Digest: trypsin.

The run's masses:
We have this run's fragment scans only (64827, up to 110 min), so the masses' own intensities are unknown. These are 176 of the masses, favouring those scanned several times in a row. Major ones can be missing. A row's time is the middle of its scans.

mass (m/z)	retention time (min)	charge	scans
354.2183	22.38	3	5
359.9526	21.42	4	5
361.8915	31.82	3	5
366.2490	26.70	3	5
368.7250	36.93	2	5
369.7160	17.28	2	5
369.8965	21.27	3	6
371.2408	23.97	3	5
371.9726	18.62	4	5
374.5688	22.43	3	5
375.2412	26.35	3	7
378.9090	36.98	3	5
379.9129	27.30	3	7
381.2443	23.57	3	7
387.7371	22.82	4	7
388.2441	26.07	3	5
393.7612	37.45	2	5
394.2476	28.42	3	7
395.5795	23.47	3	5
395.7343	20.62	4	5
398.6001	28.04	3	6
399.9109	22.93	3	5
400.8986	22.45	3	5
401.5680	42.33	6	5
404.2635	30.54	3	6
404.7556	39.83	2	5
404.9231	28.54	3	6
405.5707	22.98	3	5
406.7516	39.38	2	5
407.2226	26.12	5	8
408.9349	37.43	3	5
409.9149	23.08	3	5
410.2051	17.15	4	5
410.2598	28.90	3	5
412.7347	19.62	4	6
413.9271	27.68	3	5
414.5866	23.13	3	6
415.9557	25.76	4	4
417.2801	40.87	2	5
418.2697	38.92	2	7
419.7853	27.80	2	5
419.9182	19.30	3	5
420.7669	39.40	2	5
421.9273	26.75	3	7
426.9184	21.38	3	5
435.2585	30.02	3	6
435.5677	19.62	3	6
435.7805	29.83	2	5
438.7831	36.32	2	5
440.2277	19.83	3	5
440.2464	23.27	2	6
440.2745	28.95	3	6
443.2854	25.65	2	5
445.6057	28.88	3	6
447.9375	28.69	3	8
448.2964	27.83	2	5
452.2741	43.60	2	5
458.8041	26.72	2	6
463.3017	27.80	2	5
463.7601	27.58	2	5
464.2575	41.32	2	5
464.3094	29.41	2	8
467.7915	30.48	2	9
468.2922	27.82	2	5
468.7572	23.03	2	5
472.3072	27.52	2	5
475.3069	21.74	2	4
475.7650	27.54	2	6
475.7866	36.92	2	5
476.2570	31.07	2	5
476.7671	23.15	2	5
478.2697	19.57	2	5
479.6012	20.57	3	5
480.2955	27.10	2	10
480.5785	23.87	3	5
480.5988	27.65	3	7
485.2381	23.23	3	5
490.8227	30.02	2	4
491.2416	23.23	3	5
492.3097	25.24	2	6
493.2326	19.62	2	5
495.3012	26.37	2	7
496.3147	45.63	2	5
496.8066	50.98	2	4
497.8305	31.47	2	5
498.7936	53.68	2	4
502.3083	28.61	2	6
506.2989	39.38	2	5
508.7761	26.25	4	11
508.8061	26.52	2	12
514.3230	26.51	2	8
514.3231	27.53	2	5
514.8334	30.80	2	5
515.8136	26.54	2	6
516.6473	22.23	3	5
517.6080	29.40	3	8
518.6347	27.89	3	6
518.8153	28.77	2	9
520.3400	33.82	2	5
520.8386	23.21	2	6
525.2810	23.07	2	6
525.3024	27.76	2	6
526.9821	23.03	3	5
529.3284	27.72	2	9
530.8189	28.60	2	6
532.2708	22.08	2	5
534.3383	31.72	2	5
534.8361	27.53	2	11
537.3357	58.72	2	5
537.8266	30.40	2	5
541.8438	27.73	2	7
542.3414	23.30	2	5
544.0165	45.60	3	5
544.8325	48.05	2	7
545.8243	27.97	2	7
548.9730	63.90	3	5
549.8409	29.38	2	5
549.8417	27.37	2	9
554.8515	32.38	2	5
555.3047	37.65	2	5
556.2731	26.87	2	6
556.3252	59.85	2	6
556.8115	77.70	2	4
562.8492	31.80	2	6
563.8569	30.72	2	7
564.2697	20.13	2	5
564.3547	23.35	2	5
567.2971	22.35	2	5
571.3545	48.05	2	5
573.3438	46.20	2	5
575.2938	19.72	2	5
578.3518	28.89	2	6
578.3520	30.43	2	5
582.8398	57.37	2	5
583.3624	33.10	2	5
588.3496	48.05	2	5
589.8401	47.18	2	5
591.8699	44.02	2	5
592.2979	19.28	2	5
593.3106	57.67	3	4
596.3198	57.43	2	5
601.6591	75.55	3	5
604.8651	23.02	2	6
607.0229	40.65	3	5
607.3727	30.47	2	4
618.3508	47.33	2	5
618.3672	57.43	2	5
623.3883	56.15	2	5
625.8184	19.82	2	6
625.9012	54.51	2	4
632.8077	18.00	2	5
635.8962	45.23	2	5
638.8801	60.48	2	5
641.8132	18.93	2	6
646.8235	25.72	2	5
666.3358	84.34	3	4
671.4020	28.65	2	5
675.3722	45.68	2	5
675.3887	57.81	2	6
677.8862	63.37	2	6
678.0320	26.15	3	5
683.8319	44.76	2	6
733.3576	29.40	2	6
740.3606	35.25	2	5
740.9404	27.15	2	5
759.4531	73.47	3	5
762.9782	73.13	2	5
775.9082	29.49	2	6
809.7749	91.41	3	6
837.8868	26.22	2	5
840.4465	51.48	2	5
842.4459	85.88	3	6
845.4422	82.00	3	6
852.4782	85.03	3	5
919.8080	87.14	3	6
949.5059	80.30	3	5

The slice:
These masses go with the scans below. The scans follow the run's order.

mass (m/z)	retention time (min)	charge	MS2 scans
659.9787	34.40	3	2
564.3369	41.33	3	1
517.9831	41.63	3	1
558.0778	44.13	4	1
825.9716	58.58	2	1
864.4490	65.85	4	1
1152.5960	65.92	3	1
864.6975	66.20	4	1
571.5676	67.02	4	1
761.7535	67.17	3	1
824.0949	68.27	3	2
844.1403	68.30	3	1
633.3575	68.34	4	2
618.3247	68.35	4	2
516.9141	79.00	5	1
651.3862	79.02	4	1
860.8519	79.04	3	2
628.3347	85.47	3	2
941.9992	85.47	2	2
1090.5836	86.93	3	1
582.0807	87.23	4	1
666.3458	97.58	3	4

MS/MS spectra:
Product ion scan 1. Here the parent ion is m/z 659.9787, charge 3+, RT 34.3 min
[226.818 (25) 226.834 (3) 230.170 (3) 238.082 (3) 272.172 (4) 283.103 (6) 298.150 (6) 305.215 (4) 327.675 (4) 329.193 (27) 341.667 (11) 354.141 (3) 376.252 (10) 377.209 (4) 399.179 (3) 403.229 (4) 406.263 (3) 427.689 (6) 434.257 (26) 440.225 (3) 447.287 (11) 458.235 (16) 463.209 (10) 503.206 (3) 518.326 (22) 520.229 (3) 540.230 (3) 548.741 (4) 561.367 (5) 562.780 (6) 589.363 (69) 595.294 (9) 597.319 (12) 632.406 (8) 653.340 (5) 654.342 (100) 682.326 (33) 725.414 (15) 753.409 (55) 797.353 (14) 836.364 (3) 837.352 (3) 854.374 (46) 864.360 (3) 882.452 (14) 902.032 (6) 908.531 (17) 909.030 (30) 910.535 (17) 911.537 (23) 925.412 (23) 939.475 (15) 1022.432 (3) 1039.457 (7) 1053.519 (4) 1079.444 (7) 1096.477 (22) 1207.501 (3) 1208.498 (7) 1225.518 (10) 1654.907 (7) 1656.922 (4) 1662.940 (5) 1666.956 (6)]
Fragment assignments: 272.172 y2 | 329.193 y3 | 458.235 y4 | 595.294 y5 | 298.150 y5^2 | 682.326 y6 | 341.667 y6^2 | 797.353 y7 | 399.179 y7^2 | 854.374 y8 | 427.689 y8^2 | 925.412 y9 | 463.209 y9^2 | 1039.457 y10 | 520.229 y10^2 | 1096.477 y11 | 548.741 y11^2 | 1225.518 y12 | 434.257 b1 | 597.319 b2 | 654.342 b3 | 753.409 b4 | 882.452 b5 | 939.475 b6 | 1053.519 b7 | 440.225 y4-18 | 836.364 y8-18 | 837.352 y8-17 | 1022.432 y10-17 | 1079.444 y11-17 | 540.230 y11-17^2 | 1207.501 y12-18 | 1208.498 y12-17 | 406.263 a1 | 725.414 a4 | 354.141 internal-SHE | 305.215 cleaved tag
Ranked matches:
- [TMTpro]-EYGVEGNAGDSHEGPR [near certain, 99%]

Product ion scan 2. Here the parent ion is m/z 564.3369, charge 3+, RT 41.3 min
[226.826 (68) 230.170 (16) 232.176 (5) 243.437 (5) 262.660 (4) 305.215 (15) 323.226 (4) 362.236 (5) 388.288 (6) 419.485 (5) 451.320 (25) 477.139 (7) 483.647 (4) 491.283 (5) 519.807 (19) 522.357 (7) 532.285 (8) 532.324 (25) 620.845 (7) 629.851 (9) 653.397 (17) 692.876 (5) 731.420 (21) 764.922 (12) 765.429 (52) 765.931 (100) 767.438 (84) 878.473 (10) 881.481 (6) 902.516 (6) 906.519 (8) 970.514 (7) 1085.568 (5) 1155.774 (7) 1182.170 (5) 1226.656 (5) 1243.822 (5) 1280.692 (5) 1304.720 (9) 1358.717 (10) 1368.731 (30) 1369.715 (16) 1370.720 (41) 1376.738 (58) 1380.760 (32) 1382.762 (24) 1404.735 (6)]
Fragment assignments: 451.320 y1 | 522.357 y2 | 653.397 y3 | 362.236 b1 | 491.283 b2 | 519.807 b4^2 | 620.845 b6^2 | 305.215 cleaved tag
Ranked matches:
- [TMTpro]-GEK[TMTpro]DMAK[TMTpro] [likely, 80%]

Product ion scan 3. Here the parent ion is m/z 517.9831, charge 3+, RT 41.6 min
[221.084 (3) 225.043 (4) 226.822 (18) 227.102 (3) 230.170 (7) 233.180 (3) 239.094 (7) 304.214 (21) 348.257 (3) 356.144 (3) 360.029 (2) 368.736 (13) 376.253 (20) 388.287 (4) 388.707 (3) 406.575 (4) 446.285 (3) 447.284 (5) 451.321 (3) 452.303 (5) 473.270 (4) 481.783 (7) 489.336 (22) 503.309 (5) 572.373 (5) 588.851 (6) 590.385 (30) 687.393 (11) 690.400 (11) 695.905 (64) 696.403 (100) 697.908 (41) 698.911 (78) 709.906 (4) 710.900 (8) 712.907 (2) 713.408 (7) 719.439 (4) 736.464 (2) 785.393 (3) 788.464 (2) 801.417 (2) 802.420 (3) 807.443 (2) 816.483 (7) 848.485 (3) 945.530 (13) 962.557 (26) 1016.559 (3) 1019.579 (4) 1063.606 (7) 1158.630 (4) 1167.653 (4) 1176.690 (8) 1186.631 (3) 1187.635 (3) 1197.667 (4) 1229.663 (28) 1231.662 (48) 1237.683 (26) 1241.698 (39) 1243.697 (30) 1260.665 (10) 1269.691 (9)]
Fragment assignments: 304.214 y2^2 | 736.464 y3 | 368.736 y3^2 | 962.557 y5 | 481.783 y5^2 | 1063.606 y6 | 1176.690 y7 | 588.851 y7^2 | 376.253 b1 | 489.336 b2 | 590.385 b3 | 816.483 b5 | 945.530 b6 | 719.439 y3-17 | 848.485 y4-17 | 473.270 y5-17^2 | 572.373 b3-18 | 348.257 a1 | 356.144 internal-PEE
Ranked matches:
- [TMTpro]-ALTPEEK[TMTpro]R [near certain, 99%]

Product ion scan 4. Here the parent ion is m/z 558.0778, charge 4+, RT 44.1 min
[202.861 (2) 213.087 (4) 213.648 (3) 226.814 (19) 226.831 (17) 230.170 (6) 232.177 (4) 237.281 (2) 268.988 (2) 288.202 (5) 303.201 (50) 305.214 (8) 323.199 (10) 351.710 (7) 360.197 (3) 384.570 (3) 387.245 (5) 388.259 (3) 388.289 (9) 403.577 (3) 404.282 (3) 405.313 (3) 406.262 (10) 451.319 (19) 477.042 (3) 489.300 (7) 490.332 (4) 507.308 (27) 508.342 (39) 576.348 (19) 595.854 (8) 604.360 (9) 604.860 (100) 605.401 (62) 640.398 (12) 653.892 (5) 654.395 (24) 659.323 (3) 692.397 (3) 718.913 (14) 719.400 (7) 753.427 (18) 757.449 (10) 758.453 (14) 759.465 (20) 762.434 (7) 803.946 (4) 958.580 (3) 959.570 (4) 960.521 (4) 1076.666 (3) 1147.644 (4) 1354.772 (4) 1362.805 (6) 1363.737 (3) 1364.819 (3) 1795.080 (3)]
Fragment assignments: 451.319 y1 | 508.342 y2 | 605.401 y3 | 303.201 y3^2 | 406.262 b1 | 507.308 b2 | 604.360 b3 | 576.348 b5^2 | 604.860 b6^2 | 654.395 b7^2 | 718.913 b8^2 | 762.434 b9^2 | 490.332 y2-18 | 489.300 b2-18 | 595.854 b6-18^2 | 753.427 b9-18^2 | 803.946 b10-18^2 | 213.087 internal-PD | 305.214 cleaved tag
Ranked matches:
- [TMTpro]-TTPDK[TMTpro]GVESTPGK[TMTpro] [near certain, 99%]

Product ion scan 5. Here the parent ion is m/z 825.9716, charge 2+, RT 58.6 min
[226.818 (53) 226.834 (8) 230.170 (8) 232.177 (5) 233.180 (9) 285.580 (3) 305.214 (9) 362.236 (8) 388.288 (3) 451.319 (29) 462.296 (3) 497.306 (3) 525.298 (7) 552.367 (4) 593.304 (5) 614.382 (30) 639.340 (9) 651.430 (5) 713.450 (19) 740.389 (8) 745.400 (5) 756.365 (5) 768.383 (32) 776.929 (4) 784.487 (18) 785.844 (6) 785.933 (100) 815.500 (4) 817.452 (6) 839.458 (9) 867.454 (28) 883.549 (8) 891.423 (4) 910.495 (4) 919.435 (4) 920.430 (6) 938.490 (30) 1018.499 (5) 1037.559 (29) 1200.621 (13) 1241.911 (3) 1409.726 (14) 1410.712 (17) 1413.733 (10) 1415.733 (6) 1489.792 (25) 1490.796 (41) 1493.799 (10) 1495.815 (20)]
Fragment assignments: 451.319 y1 | 614.382 y2 | 713.450 y3 | 784.487 y4 | 883.549 y5 | 362.236 b1 | 525.298 b2 | 639.340 b3 | 768.383 b4 | 867.454 b5 | 938.490 b6 | 1037.559 b7 | 1200.621 b8 | 497.306 a2 | 740.389 a4 | 839.458 a5 | 910.495 a6 | 817.452 prec-17^2 | 305.214 cleaved tag
Ranked matches:
- [TMTpro]-GYNEVAVYK[TMTpro] [near certain, 99%]

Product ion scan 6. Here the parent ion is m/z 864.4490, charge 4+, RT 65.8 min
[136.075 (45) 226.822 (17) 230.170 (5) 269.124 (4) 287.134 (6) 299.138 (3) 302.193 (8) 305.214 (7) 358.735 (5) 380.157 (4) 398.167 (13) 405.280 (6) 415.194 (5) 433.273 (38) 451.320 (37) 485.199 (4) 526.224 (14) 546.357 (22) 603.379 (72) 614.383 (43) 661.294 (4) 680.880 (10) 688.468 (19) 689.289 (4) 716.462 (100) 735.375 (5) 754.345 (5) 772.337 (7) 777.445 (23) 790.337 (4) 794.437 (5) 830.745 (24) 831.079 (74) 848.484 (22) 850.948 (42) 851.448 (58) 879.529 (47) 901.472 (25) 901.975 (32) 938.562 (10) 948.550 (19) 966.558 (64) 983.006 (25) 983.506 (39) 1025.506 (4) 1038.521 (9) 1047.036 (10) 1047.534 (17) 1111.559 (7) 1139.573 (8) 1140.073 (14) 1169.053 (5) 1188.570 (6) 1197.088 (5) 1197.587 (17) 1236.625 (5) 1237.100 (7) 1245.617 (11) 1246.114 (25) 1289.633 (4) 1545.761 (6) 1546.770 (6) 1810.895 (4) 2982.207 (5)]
Fragment assignments: 451.320 y1 | 614.383 y2 | 777.445 y3 | 848.484 y4 | 680.880 y8^2 | 850.948 y11^2 | 901.472 y12^2 | 983.006 y13^2 | 1047.036 y14^2 | 1139.573 y16^2 | 433.273 b1 | 546.357 b2 | 603.379 b3 | 716.462 b4 | 879.529 b5 | 966.558 b6 | 1038.521 y14-17^2 | 948.550 b6-18 | 1245.617 b19-18^2 | 1246.114 b19-17^2 | 405.280 a1 | 688.468 a4 | 938.562 a6 | 269.124 internal-PNG | 754.345 internal-PQDREQ | 136.075 imm Y | 305.214 cleaved tag | 851.448 y11^2 isotope | 901.975 y12^2 isotope | 983.506 y13^2 isotope | 1047.534 y14^2 isotope | 1140.073 y16^2 isotope
Ranked matches:
- [TMTpro]-QIGIYSPNGQQYTPQDREQVAYYK[TMTpro] [near certain, 99%]

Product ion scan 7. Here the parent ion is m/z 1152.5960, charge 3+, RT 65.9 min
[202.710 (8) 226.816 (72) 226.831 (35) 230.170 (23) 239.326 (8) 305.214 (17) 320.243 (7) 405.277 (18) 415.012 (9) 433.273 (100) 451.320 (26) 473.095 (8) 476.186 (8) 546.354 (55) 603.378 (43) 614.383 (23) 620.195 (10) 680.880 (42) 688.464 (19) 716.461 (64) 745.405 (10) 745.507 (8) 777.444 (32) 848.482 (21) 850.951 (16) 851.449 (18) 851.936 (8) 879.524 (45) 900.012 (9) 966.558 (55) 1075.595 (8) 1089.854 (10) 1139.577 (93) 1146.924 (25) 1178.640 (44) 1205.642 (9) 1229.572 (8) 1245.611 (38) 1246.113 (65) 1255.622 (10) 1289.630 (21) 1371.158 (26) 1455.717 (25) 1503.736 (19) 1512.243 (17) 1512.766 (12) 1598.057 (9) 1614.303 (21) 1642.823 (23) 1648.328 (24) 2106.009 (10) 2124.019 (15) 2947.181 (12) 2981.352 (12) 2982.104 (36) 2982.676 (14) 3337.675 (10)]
Against scan 6, this peptide measures about 1.00 Da heavier. Shared peaks include that scan's b6, y1, y2, y3, y4, y8^2, y11^2 and y16^2.
Fragment assignments: 451.320 y1 | 614.383 y2 | 777.444 y3 | 848.482 y4 | 680.880 y8^2 | 850.951 y11^2 | 1139.577 y16^2 | 1245.611 y18^2 | 1455.717 y22^2 | 1512.243 y23^2 | 433.273 b1 | 546.354 b2 | 603.378 b3 | 716.461 b4 | 879.524 b5 | 966.558 b6 | 1178.640 b8 | 1503.736 y23-17^2 | 1246.113 b19-18^2 | 405.277 a1 | 688.464 a4 | 1146.924 prec-17^3 | 305.214 cleaved tag | 851.449 y11^2 isotope
Ranked matches:
- [TMTpro]-QIGIYSPN[Deamidated]GQQYTPQDREQVAYYK[TMTpro] [near certain, 98%]

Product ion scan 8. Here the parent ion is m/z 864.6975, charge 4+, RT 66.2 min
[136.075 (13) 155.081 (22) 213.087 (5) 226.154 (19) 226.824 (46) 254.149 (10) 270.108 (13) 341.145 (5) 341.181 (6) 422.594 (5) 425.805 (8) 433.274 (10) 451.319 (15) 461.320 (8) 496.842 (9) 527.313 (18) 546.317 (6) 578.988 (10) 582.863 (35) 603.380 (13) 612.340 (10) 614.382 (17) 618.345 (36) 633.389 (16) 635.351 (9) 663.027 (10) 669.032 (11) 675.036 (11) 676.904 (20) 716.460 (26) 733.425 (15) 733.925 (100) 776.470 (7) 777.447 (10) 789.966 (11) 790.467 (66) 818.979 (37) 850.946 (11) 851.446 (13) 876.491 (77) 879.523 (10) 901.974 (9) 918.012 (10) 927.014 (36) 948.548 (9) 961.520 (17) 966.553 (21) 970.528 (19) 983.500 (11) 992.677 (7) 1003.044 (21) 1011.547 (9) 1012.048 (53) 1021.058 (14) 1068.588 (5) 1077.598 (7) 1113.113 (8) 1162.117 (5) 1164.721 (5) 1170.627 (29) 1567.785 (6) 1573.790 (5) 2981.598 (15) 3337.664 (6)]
Fragment assignments: 451.319 y1 | 614.382 y2 | 777.447 y3 | 851.446 y11^2 | 901.974 y12^2 | 983.500 y13^2 | 433.274 b1 | 603.380 b3 | 716.460 b4 | 879.523 b5 | 966.553 b6 | 948.548 b6-18 | 136.075 imm Y
Ranked matches:
- [TMTpro]-QIGIYSPNGQQYTPQDREQ[Deamidated]VAYYK[TMTpro] [toss-up, 45%]
- [TMTpro]-QIGIYSPNGQQYTPQ[Deamidated]DREQVAYYK[TMTpro] [long shot, 35%]

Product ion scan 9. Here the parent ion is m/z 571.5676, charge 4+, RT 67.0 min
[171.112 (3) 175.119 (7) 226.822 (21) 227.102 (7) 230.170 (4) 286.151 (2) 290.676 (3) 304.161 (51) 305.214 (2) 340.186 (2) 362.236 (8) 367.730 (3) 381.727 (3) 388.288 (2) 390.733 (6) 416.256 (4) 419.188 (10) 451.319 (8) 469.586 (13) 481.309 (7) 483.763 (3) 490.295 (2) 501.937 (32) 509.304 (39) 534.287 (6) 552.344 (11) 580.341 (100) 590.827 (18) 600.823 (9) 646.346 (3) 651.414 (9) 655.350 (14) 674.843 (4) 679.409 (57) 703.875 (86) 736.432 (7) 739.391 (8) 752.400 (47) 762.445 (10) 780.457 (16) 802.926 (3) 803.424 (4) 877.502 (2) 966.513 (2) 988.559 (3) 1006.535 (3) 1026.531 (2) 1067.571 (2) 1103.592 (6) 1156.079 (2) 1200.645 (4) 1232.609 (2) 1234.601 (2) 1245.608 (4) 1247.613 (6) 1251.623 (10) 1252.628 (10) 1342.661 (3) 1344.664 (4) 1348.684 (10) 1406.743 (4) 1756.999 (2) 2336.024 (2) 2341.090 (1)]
Fragment assignments: 175.119 y1 | 304.161 y2 | 419.188 y3 | 966.513 y5 | 483.763 y5^2 | 1067.571 y6 | 534.287 y6^2 | 590.827 y7^2 | 655.350 y8^2 | 1406.743 y9 | 703.875 y9^2 | 469.586 y9^3 | 752.400 y10^2 | 501.937 y10^3 | 802.926 y11^2 | 362.236 b1 | 509.304 b2 | 580.341 b3 | 679.409 b4 | 780.457 b5 | 877.502 b6 | 286.151 y2-18 | 646.346 y8-18^2 | 762.445 b5-18 | 481.309 a2 | 552.344 a3 | 651.414 a4 | 171.112 internal-AV | 227.102 internal-PE | 340.186 internal-PEL | 988.559 internal-PELTK[TMTpro]D | 305.214 cleaved tag | 803.424 y11^2 isotope
Ranked matches:
- [TMTpro]-GFAVTPPELTK[TMTpro]DDER [near certain, 99%]

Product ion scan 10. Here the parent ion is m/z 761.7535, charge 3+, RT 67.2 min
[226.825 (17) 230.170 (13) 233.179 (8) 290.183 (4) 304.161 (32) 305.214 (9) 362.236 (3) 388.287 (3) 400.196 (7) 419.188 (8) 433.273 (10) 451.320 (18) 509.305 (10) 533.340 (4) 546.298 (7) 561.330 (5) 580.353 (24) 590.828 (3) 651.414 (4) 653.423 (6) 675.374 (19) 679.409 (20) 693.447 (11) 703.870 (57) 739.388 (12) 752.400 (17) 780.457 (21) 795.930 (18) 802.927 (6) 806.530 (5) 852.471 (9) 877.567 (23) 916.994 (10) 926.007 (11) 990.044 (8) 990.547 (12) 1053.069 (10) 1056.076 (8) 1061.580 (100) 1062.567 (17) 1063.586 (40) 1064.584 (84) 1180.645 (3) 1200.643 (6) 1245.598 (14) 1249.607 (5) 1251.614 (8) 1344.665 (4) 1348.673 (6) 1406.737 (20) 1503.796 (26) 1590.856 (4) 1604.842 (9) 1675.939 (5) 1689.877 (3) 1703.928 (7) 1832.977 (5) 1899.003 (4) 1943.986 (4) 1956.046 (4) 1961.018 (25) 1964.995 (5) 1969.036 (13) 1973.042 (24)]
Same neutral mass as scan 9, in a different charge state and at about the same time. The peaks in common include that scan's b5, y2, y3, y7^2, y9, y9^2, y10^2 and y11^2.
Fragment assignments: 304.161 y2 | 419.188 y3 | 1180.645 y7 | 590.828 y7^2 | 1406.737 y9 | 703.870 y9^2 | 1503.796 y10 | 752.400 y10^2 | 1604.842 y11 | 802.927 y11^2 | 1703.928 y12 | 362.236 b1 | 509.305 b2 | 679.409 b4 | 780.457 b5 | 990.547 b13^2 | 651.414 a4 | 305.214 cleaved tag
Ranked matches:
- [TMTpro]-GFAVTPPELTK[TMTpro]DDER [near certain, 99%]
Looks chimeric with: [TMTpro]-QGANPYRVTDALIEK[TMTpro] (3+, m/z 761.77): 451.320 y1 | 561.330 b3 | 675.374 b4 | 693.447 y3 | 806.530 y4 | 877.567 y5 | 1590.856 b12 | 1832.977 b14

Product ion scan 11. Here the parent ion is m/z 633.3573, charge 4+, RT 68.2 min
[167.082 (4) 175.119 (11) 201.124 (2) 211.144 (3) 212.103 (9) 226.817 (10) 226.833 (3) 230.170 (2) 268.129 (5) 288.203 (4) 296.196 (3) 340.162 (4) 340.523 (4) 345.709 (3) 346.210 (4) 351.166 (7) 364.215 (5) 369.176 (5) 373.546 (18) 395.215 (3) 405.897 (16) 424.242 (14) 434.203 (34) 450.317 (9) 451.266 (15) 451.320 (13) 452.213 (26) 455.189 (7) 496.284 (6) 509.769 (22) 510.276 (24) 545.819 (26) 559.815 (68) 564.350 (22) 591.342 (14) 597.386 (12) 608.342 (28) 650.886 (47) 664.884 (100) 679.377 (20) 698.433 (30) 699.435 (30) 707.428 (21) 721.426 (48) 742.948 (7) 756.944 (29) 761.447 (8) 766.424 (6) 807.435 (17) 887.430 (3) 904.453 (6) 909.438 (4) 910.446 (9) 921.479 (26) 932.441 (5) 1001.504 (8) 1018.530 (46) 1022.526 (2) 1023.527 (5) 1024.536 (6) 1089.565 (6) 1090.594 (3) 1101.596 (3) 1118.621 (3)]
Fragment assignments: 175.119 y1 | 288.203 y2 | 451.266 y3 | 564.350 y4 | 679.377 y5 | 807.435 y6 | 921.479 y7 | 1018.530 y8 | 509.769 y8^2 | 1089.565 y9 | 424.242 b4^2 | 510.276 b6^2 | 340.523 b6^3 | 1118.621 b7 | 559.815 b7^2 | 373.546 b7^3 | 608.342 b8^2 | 405.897 b8^3 | 664.884 b9^2 | 721.426 b10^2 | 756.944 b11^2 | 395.215 y6-18^2 | 904.453 y7-17 | 1001.504 y8-17 | 1101.596 b7-17 | 211.144 internal-PL | 212.103 internal-PN | 340.162 internal-PNQ | 455.189 internal-PNQD
Ranked matches:
- [TMTpro]-RRDDTAVPLLAPNQDIYLR [near certain, 99%]

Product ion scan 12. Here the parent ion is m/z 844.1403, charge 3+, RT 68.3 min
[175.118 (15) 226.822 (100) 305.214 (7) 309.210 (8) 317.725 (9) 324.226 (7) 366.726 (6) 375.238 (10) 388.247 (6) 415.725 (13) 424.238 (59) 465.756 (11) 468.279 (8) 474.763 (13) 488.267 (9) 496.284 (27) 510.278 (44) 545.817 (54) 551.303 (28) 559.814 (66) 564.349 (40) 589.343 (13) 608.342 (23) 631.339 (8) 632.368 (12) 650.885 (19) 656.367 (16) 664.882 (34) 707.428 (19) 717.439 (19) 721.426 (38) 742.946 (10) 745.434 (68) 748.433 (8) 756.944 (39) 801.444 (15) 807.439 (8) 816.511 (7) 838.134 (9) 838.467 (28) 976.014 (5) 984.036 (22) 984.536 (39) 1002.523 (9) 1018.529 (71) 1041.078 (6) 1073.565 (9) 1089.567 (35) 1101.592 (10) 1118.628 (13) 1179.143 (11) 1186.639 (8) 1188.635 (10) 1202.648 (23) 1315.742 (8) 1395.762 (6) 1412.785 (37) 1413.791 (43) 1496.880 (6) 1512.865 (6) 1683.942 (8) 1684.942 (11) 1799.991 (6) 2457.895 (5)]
The same neutral mass as scan 11, in a different charge state and at about the same time. The peaks in common include scan 11's b9^2, b10^2, b11^2, y1, y4, y6, y8 and y9.
Fragment assignments: 175.118 y1 | 564.349 y4 | 807.439 y6 | 1018.529 y8 | 1089.567 y9 | 1202.648 y10 | 1315.742 y11 | 1412.785 y12 | 1683.942 y15 | 309.210 b2^2 | 366.726 b3^2 | 424.238 b4^2 | 474.763 b5^2 | 510.278 b6^2 | 1118.628 b7 | 559.814 b7^2 | 608.342 b8^2 | 664.882 b9^2 | 721.426 b10^2 | 1512.865 b11 | 756.944 b11^2 | 984.036 b15^2 | 1395.762 y12-17 | 415.725 b4-17^2 | 465.756 b5-18^2 | 1002.523 b6-17 | 1101.592 b7-17 | 551.303 b7-17^2 | 656.367 b9-17^2 | 748.433 b11-17^2 | 838.134 prec-18^3 | 838.467 prec-17^3 | 324.226 internal-PLL | 305.214 cleaved tag | 984.536 b15^2 isotope | 1413.791 y12 isotope | 1684.942 y15 isotope
Ranked matches:
- [TMTpro]-RRDDTAVPLLAPNQDIYLR [near certain, 99%]

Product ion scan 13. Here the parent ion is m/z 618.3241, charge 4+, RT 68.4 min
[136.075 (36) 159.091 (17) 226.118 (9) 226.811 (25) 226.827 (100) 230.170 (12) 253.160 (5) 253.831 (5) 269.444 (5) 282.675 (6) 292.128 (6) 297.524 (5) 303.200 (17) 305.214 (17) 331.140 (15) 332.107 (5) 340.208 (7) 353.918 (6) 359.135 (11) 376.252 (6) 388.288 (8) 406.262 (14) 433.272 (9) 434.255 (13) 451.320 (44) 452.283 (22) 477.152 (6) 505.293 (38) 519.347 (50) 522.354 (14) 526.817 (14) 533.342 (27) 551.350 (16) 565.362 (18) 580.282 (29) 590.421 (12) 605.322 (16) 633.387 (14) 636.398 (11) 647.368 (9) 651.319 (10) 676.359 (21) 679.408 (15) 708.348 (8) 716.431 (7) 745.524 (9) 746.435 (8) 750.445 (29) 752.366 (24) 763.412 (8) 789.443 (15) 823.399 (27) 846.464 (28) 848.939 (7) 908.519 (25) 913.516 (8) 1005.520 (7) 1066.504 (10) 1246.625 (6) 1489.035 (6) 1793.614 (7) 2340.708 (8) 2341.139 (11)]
Fragment assignments: 451.320 y1 | 565.362 y2 | 636.398 y3 | 452.283 b1 | 551.350 b2 | 679.408 b3 | 750.445 b4 | 913.516 b5 | 605.322 y8-18^2 | 533.342 b2-18 | 332.107 internal-SDE | 136.075 imm Y | 305.214 cleaved tag
Ranked matches:
- [TMTpro]-FVQAYQSDEVYEAANK[TMTpro] [near certain, 99%]

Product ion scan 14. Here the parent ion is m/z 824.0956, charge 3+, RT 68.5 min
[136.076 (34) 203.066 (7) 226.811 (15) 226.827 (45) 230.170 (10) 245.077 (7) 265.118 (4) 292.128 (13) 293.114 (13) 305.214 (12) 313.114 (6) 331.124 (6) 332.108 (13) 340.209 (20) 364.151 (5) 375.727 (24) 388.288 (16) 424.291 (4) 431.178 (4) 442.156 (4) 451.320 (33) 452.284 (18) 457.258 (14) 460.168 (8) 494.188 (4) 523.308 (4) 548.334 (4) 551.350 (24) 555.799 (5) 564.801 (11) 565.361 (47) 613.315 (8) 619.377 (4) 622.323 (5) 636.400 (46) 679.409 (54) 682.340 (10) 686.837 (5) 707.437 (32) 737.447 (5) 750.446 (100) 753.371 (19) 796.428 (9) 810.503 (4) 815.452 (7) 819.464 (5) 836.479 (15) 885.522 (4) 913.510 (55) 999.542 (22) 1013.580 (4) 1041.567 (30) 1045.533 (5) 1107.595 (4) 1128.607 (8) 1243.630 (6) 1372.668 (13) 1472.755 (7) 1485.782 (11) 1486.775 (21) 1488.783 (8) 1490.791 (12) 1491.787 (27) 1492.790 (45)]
Same neutral mass as scan 13, at another charge and at about the same time. The peaks in common include that scan's b1, b2, b3, b4, b5, y1, y2 and y3.
Fragment assignments: 451.320 y1 | 565.361 y2 | 636.400 y3 | 707.437 y4 | 836.479 y5 | 999.542 y6 | 452.284 b1 | 551.350 b2 | 679.409 b3 | 750.446 b4 | 913.510 b5 | 1041.567 b6 | 1128.607 b7 | 1243.630 b8 | 1372.668 b9 | 548.334 y2-17 | 619.377 y3-17 | 424.291 a1 | 203.066 internal-SD | 245.077 internal-DE | 265.118 internal-YE-28 | 292.128 internal-YQ | 293.114 internal-YE | 313.114 internal-QSD-18 | 331.124 internal-QSD | 332.108 internal-SDE | 364.151 internal-YEA | 431.178 internal-SDEV | 460.168 internal-QSDE | 494.188 internal-YQSD | 136.076 imm Y | 305.214 cleaved tag
Ranked matches:
- [TMTpro]-FVQAYQSDEVYEAANK[TMTpro] [near certain, 99%]

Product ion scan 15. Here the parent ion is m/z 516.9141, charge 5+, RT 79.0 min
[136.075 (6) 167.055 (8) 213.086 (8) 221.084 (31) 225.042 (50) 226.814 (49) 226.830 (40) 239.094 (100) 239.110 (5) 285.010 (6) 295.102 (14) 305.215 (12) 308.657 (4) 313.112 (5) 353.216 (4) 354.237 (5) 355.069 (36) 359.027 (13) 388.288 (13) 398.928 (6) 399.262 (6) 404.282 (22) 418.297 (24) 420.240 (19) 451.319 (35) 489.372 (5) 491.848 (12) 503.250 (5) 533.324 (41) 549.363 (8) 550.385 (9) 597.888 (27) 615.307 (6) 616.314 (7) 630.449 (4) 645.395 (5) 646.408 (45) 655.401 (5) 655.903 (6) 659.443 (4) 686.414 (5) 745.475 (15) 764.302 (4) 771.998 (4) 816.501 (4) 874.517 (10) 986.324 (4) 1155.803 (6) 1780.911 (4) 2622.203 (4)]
Fragment assignments: 451.319 y1 | 550.385 y2 | 491.848 y3^2 | 549.363 y4^2 | 597.888 y5^2 | 398.928 y5^3 | 655.401 y6^2 | 420.240 b1 | 533.324 b2 | 646.408 b3 | 745.475 b4 | 874.517 b5 | 305.215 cleaved tag | 399.262 y5^3 isotope | 655.903 y6^2 isotope
Ranked matches:
- [TMTpro]-DIIVEQLGVDPDK[TMTpro]VK[TMTpro] [near certain, 99%]

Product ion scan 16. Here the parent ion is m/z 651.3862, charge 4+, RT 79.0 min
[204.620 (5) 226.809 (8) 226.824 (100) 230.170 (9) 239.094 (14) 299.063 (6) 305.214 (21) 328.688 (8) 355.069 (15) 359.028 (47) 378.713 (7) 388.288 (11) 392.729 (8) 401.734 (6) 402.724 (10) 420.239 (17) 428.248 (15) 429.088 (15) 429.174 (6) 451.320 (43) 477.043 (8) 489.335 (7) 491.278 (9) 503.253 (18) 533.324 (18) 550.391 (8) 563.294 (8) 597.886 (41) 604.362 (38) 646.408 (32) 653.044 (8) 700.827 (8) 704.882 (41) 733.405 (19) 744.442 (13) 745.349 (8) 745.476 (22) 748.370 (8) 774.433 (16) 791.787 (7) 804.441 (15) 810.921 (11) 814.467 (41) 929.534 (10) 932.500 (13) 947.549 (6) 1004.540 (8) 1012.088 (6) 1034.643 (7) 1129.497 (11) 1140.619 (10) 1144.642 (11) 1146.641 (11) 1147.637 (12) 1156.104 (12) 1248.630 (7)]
Against scan 15, the neutral mass is about 21.98 Da heavier. The peaks in common include scan 15's b1, b2, b3, b4, y1, y2 and y5^2.
Fragment assignments: 451.320 y1 | 550.391 y2 | 597.886 y5^2 | 744.442 y8^2 | 929.534 y11^2 | 653.044 y12^3 | 420.239 b1 | 533.324 b2 | 646.408 b3 | 745.476 b4 | 305.214 cleaved tag
Ranked matches:
- [TMTpro]-DIIVEQLGVDPDK[TMTpro]VK[TMTpro] plus a sodium ion in place of a proton (+21.982 Da), site not determined [very likely, 90%]

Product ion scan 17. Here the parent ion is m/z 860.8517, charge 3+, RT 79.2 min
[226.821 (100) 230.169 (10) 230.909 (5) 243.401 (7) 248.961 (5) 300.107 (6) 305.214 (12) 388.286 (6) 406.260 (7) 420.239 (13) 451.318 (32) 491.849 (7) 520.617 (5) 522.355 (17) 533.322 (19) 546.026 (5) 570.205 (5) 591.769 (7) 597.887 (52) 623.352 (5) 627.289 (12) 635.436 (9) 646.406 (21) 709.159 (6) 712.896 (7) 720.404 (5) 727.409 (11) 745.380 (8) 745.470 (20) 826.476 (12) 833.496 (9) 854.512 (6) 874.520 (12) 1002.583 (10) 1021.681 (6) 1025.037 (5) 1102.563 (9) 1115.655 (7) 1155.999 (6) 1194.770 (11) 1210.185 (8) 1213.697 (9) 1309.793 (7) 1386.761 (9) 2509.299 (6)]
Same neutral mass as scan 15, in a different charge state and at about the same time. Shared peaks include that scan's b1, b2, b3, b4, b5, y1, y3^2 and y5^2.
Fragment assignments: 451.318 y1 | 491.849 y3^2 | 1194.770 y5 | 597.887 y5^2 | 1309.793 y6 | 420.239 b1 | 533.322 b2 | 646.406 b3 | 745.470 b4 | 874.520 b5 | 1002.583 b6 | 1115.655 b7 | 1386.761 b10 | 305.214 cleaved tag
Ranked matches:
- [TMTpro]-DIIVEQLGVDPDK[TMTpro]VK[TMTpro] [near certain, 99%]

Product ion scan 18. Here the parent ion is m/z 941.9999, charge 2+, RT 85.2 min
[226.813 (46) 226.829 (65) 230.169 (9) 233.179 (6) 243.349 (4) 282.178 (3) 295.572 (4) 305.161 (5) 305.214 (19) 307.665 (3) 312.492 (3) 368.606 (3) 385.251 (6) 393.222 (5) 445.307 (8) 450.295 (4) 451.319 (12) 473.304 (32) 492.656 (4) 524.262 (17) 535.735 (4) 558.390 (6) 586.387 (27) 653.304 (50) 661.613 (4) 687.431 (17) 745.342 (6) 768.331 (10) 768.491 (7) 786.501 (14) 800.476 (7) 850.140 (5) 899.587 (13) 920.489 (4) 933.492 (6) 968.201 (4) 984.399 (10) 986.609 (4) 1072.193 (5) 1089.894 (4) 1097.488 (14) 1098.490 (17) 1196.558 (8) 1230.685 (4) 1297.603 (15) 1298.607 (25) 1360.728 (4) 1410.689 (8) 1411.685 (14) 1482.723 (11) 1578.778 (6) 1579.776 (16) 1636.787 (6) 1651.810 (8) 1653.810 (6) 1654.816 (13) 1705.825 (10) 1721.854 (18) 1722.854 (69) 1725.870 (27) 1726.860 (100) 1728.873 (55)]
Fragment assignments: 393.222 y3 | 524.262 y4 | 653.304 y5 | 768.331 y6 | 984.399 y8 | 1097.488 y9 | 1196.558 y10 | 1297.603 y11 | 1410.689 y12 | 473.304 b2 | 586.387 b3 | 687.431 b4 | 786.501 b5 | 899.587 b6 | 986.609 b7 | 1230.685 b9 | 305.161 y2-17 | 768.491 b5-18 | 445.307 a2 | 558.390 a3 | 933.492 prec-17^2 | 305.214 cleaved tag | 1098.490 y9 isotope | 1298.607 y11 isotope
Ranked matches:
- [TMTpro]-PALTVLSEDEMAFR [near certain, 99%]

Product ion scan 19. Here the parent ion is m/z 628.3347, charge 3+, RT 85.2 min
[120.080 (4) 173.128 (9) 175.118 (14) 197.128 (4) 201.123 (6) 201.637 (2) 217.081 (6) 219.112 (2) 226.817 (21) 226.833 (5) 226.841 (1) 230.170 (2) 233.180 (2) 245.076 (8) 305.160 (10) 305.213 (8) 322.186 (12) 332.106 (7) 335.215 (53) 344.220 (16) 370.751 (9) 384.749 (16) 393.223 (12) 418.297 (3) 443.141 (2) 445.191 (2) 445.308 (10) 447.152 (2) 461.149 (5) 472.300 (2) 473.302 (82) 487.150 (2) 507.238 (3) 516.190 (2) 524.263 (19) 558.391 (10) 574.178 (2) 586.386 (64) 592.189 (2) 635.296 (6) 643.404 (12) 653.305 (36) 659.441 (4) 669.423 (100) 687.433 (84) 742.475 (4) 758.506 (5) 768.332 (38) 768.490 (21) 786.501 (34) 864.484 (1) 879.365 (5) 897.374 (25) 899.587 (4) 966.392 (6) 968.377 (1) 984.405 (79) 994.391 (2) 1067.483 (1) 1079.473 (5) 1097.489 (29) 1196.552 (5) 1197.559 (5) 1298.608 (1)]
The same neutral mass as scan 18, at another charge and at about the same time. Recurring here: that scan's b6, y3, y4, y5, y6, y8, y9 and y10.
Fragment assignments: 175.118 y1 | 322.186 y2 | 393.223 y3 | 524.263 y4 | 653.305 y5 | 768.332 y6 | 897.374 y7 | 984.405 y8 | 1097.489 y9 | 1196.552 y10 | 473.302 b2 | 586.386 b3 | 687.433 b4 | 786.501 b5 | 899.587 b6 | 305.160 y2-17 | 507.238 y4-17 | 635.296 y5-18 | 879.365 y7-18 | 966.392 y8-18 | 1079.473 y9-18 | 669.423 b4-18 | 768.490 b5-18 | 445.308 a2 | 558.391 a3 | 659.441 a4 | 758.506 a5 | 173.128 internal-TV-28 | 201.123 internal-TV | 217.081 internal-SE | 219.112 internal-AF | 245.076 internal-ED | 332.106 internal-SED | 445.191 internal-LSED | 447.152 internal-DEMA | 461.149 internal-SEDE | 120.080 imm F | 305.213 cleaved tag | 1197.559 y10 isotope
Ranked matches:
- [TMTpro]-PALTVLSEDEMAFR [near certain, 99%]

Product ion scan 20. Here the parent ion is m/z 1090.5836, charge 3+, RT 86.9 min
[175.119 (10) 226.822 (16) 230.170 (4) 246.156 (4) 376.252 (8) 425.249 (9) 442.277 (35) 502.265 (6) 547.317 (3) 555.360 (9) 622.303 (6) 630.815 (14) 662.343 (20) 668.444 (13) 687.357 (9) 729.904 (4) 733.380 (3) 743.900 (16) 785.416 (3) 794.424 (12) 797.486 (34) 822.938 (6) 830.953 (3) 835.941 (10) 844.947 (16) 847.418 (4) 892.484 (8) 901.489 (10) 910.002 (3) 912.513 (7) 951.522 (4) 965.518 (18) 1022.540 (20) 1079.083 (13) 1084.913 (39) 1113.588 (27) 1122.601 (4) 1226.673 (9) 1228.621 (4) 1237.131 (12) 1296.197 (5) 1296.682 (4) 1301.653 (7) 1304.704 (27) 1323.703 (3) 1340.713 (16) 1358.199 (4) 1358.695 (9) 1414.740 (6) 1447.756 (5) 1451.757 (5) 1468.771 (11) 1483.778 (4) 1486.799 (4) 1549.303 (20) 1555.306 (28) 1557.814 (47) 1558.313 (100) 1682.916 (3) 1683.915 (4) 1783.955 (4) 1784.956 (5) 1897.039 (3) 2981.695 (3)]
Fragment assignments: 175.119 y1 | 246.156 y2 | 442.277 y4 | 555.360 y5 | 668.444 y6 | 797.486 y7 | 912.513 y8 | 1113.588 y10 | 1226.673 y11 | 1340.713 y12 | 1468.771 y13 | 1682.916 y15 | 1783.955 y16 | 892.484 y16^2 | 1897.039 y17 | 1304.704 y23^2 | 1447.756 y26^2 | 376.252 b1 | 547.317 b3 | 662.343 b4 | 733.380 b5 | 847.418 b6 | 502.265 b7^2 | 630.815 b9^2 | 687.357 b10^2 | 1486.799 b11 | 743.900 b11^2 | 794.424 b12^2 | 844.947 b13^2 | 901.489 b14^2 | 965.518 b15^2 | 1022.540 b16^2 | 1079.083 b17^2 | 1122.601 b18^2 | 1237.131 b20^2 | 1301.653 b21^2 | 1358.199 b22^2 | 1414.740 b23^2 | 425.249 y4-17 | 1451.757 y13-17 | 1296.197 y23-17^2 | 622.303 b9-17^2 | 785.416 b12-18^2 | 835.941 b13-18^2 | 1784.956 b14-17 | 1228.621 b20-17^2 | 1084.913 prec-17^3 | 1358.695 b22^2 isotope | 1683.915 y15 isotope
Ranked matches:
- [TMTpro]-AGNDANRQELLTTLQNLSNDELLPVAR [near certain, 99%]

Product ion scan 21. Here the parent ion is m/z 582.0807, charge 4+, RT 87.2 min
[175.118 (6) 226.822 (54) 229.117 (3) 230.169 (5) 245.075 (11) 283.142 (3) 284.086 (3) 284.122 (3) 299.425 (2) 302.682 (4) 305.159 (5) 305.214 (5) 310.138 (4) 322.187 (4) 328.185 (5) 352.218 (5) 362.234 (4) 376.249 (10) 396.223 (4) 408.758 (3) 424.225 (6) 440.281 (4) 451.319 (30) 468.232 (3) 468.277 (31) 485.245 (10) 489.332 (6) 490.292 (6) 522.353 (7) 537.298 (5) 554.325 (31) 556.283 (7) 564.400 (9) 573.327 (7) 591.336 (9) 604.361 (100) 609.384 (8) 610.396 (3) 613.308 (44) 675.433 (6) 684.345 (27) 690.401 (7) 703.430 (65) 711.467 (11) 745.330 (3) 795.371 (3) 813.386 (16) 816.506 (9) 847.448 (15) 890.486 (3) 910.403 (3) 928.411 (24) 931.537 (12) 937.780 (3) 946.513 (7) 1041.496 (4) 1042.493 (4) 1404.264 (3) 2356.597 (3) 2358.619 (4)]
Fragment assignments: 451.319 y1 | 564.400 y2 | 711.467 y3 | 690.401 y9^2 | 604.361 b3 | 847.448 b5 | 946.513 b6 | 305.214 cleaved tag
Ranked matches:
- [TMTpro]-ELGNEVPTEPMIFLK[TMTpro] [very likely, 90%]
Looks chimeric with: [TMTpro]-AIDVLDEAGAYFR (3+, m/z 581.98): 175.118 y1 | 322.187 y2 | 489.332 b2 | 556.283 y4 | 613.308 y5 | 684.345 y6 | 703.430 b4 | 813.386 y7 | 928.411 y8 | 931.537 b6 | 1041.496 y9

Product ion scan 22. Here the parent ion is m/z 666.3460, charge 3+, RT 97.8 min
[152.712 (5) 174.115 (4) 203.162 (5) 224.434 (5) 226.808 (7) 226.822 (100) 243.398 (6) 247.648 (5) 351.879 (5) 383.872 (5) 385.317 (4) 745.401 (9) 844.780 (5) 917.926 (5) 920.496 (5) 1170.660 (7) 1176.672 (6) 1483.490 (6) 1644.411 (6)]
Fragment assignments: none
Ranked matches: none found

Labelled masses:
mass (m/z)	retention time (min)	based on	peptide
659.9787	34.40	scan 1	[TMTpro]-EYGVEGNAGDSHEGPR
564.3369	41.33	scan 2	[TMTpro]-GEK[TMTpro]DMAK[TMTpro] (uncertain)
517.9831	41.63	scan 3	[TMTpro]-ALTPEEK[TMTpro]R
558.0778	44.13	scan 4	[TMTpro]-TTPDK[TMTpro]GVESTPGK[TMTpro]
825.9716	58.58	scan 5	[TMTpro]-GYNEVAVYK[TMTpro]
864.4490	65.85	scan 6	[TMTpro]-QIGIYSPNGQQYTPQDREQVAYYK[TMTpro]
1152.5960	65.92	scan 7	[TMTpro]-QIGIYSPN[Deamidated]GQQYTPQDREQVAYYK[TMTpro]
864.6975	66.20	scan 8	[TMTpro]-QIGIYSPNGQQYTPQDREQ[Deamidated]VAYYK[TMTpro] (site uncertain)
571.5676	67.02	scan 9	[TMTpro]-GFAVTPPELTK[TMTpro]DDER
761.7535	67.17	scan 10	[TMTpro]-GFAVTPPELTK[TMTpro]DDER
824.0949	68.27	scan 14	[TMTpro]-FVQAYQSDEVYEAANK[TMTpro]
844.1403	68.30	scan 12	[TMTpro]-RRDDTAVPLLAPNQDIYLR
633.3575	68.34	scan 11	[TMTpro]-RRDDTAVPLLAPNQDIYLR
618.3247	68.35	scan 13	[TMTpro]-FVQAYQSDEVYEAANK[TMTpro]
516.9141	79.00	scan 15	[TMTpro]-DIIVEQLGVDPDK[TMTpro]VK[TMTpro]
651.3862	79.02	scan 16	[TMTpro]-DIIVEQLGVDPDK[TMTpro]VK[TMTpro] plus a sodium ion in place of a proton (+21.982 Da), site not determined
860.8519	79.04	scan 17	[TMTpro]-DIIVEQLGVDPDK[TMTpro]VK[TMTpro]
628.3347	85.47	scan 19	[TMTpro]-PALTVLSEDEMAFR
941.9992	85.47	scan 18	[TMTpro]-PALTVLSEDEMAFR
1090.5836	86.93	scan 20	[TMTpro]-AGNDANRQELLTTLQNLSNDELLPVAR
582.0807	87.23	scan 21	[TMTpro]-ELGNEVPTEPMIFLK[TMTpro]
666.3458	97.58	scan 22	unassigned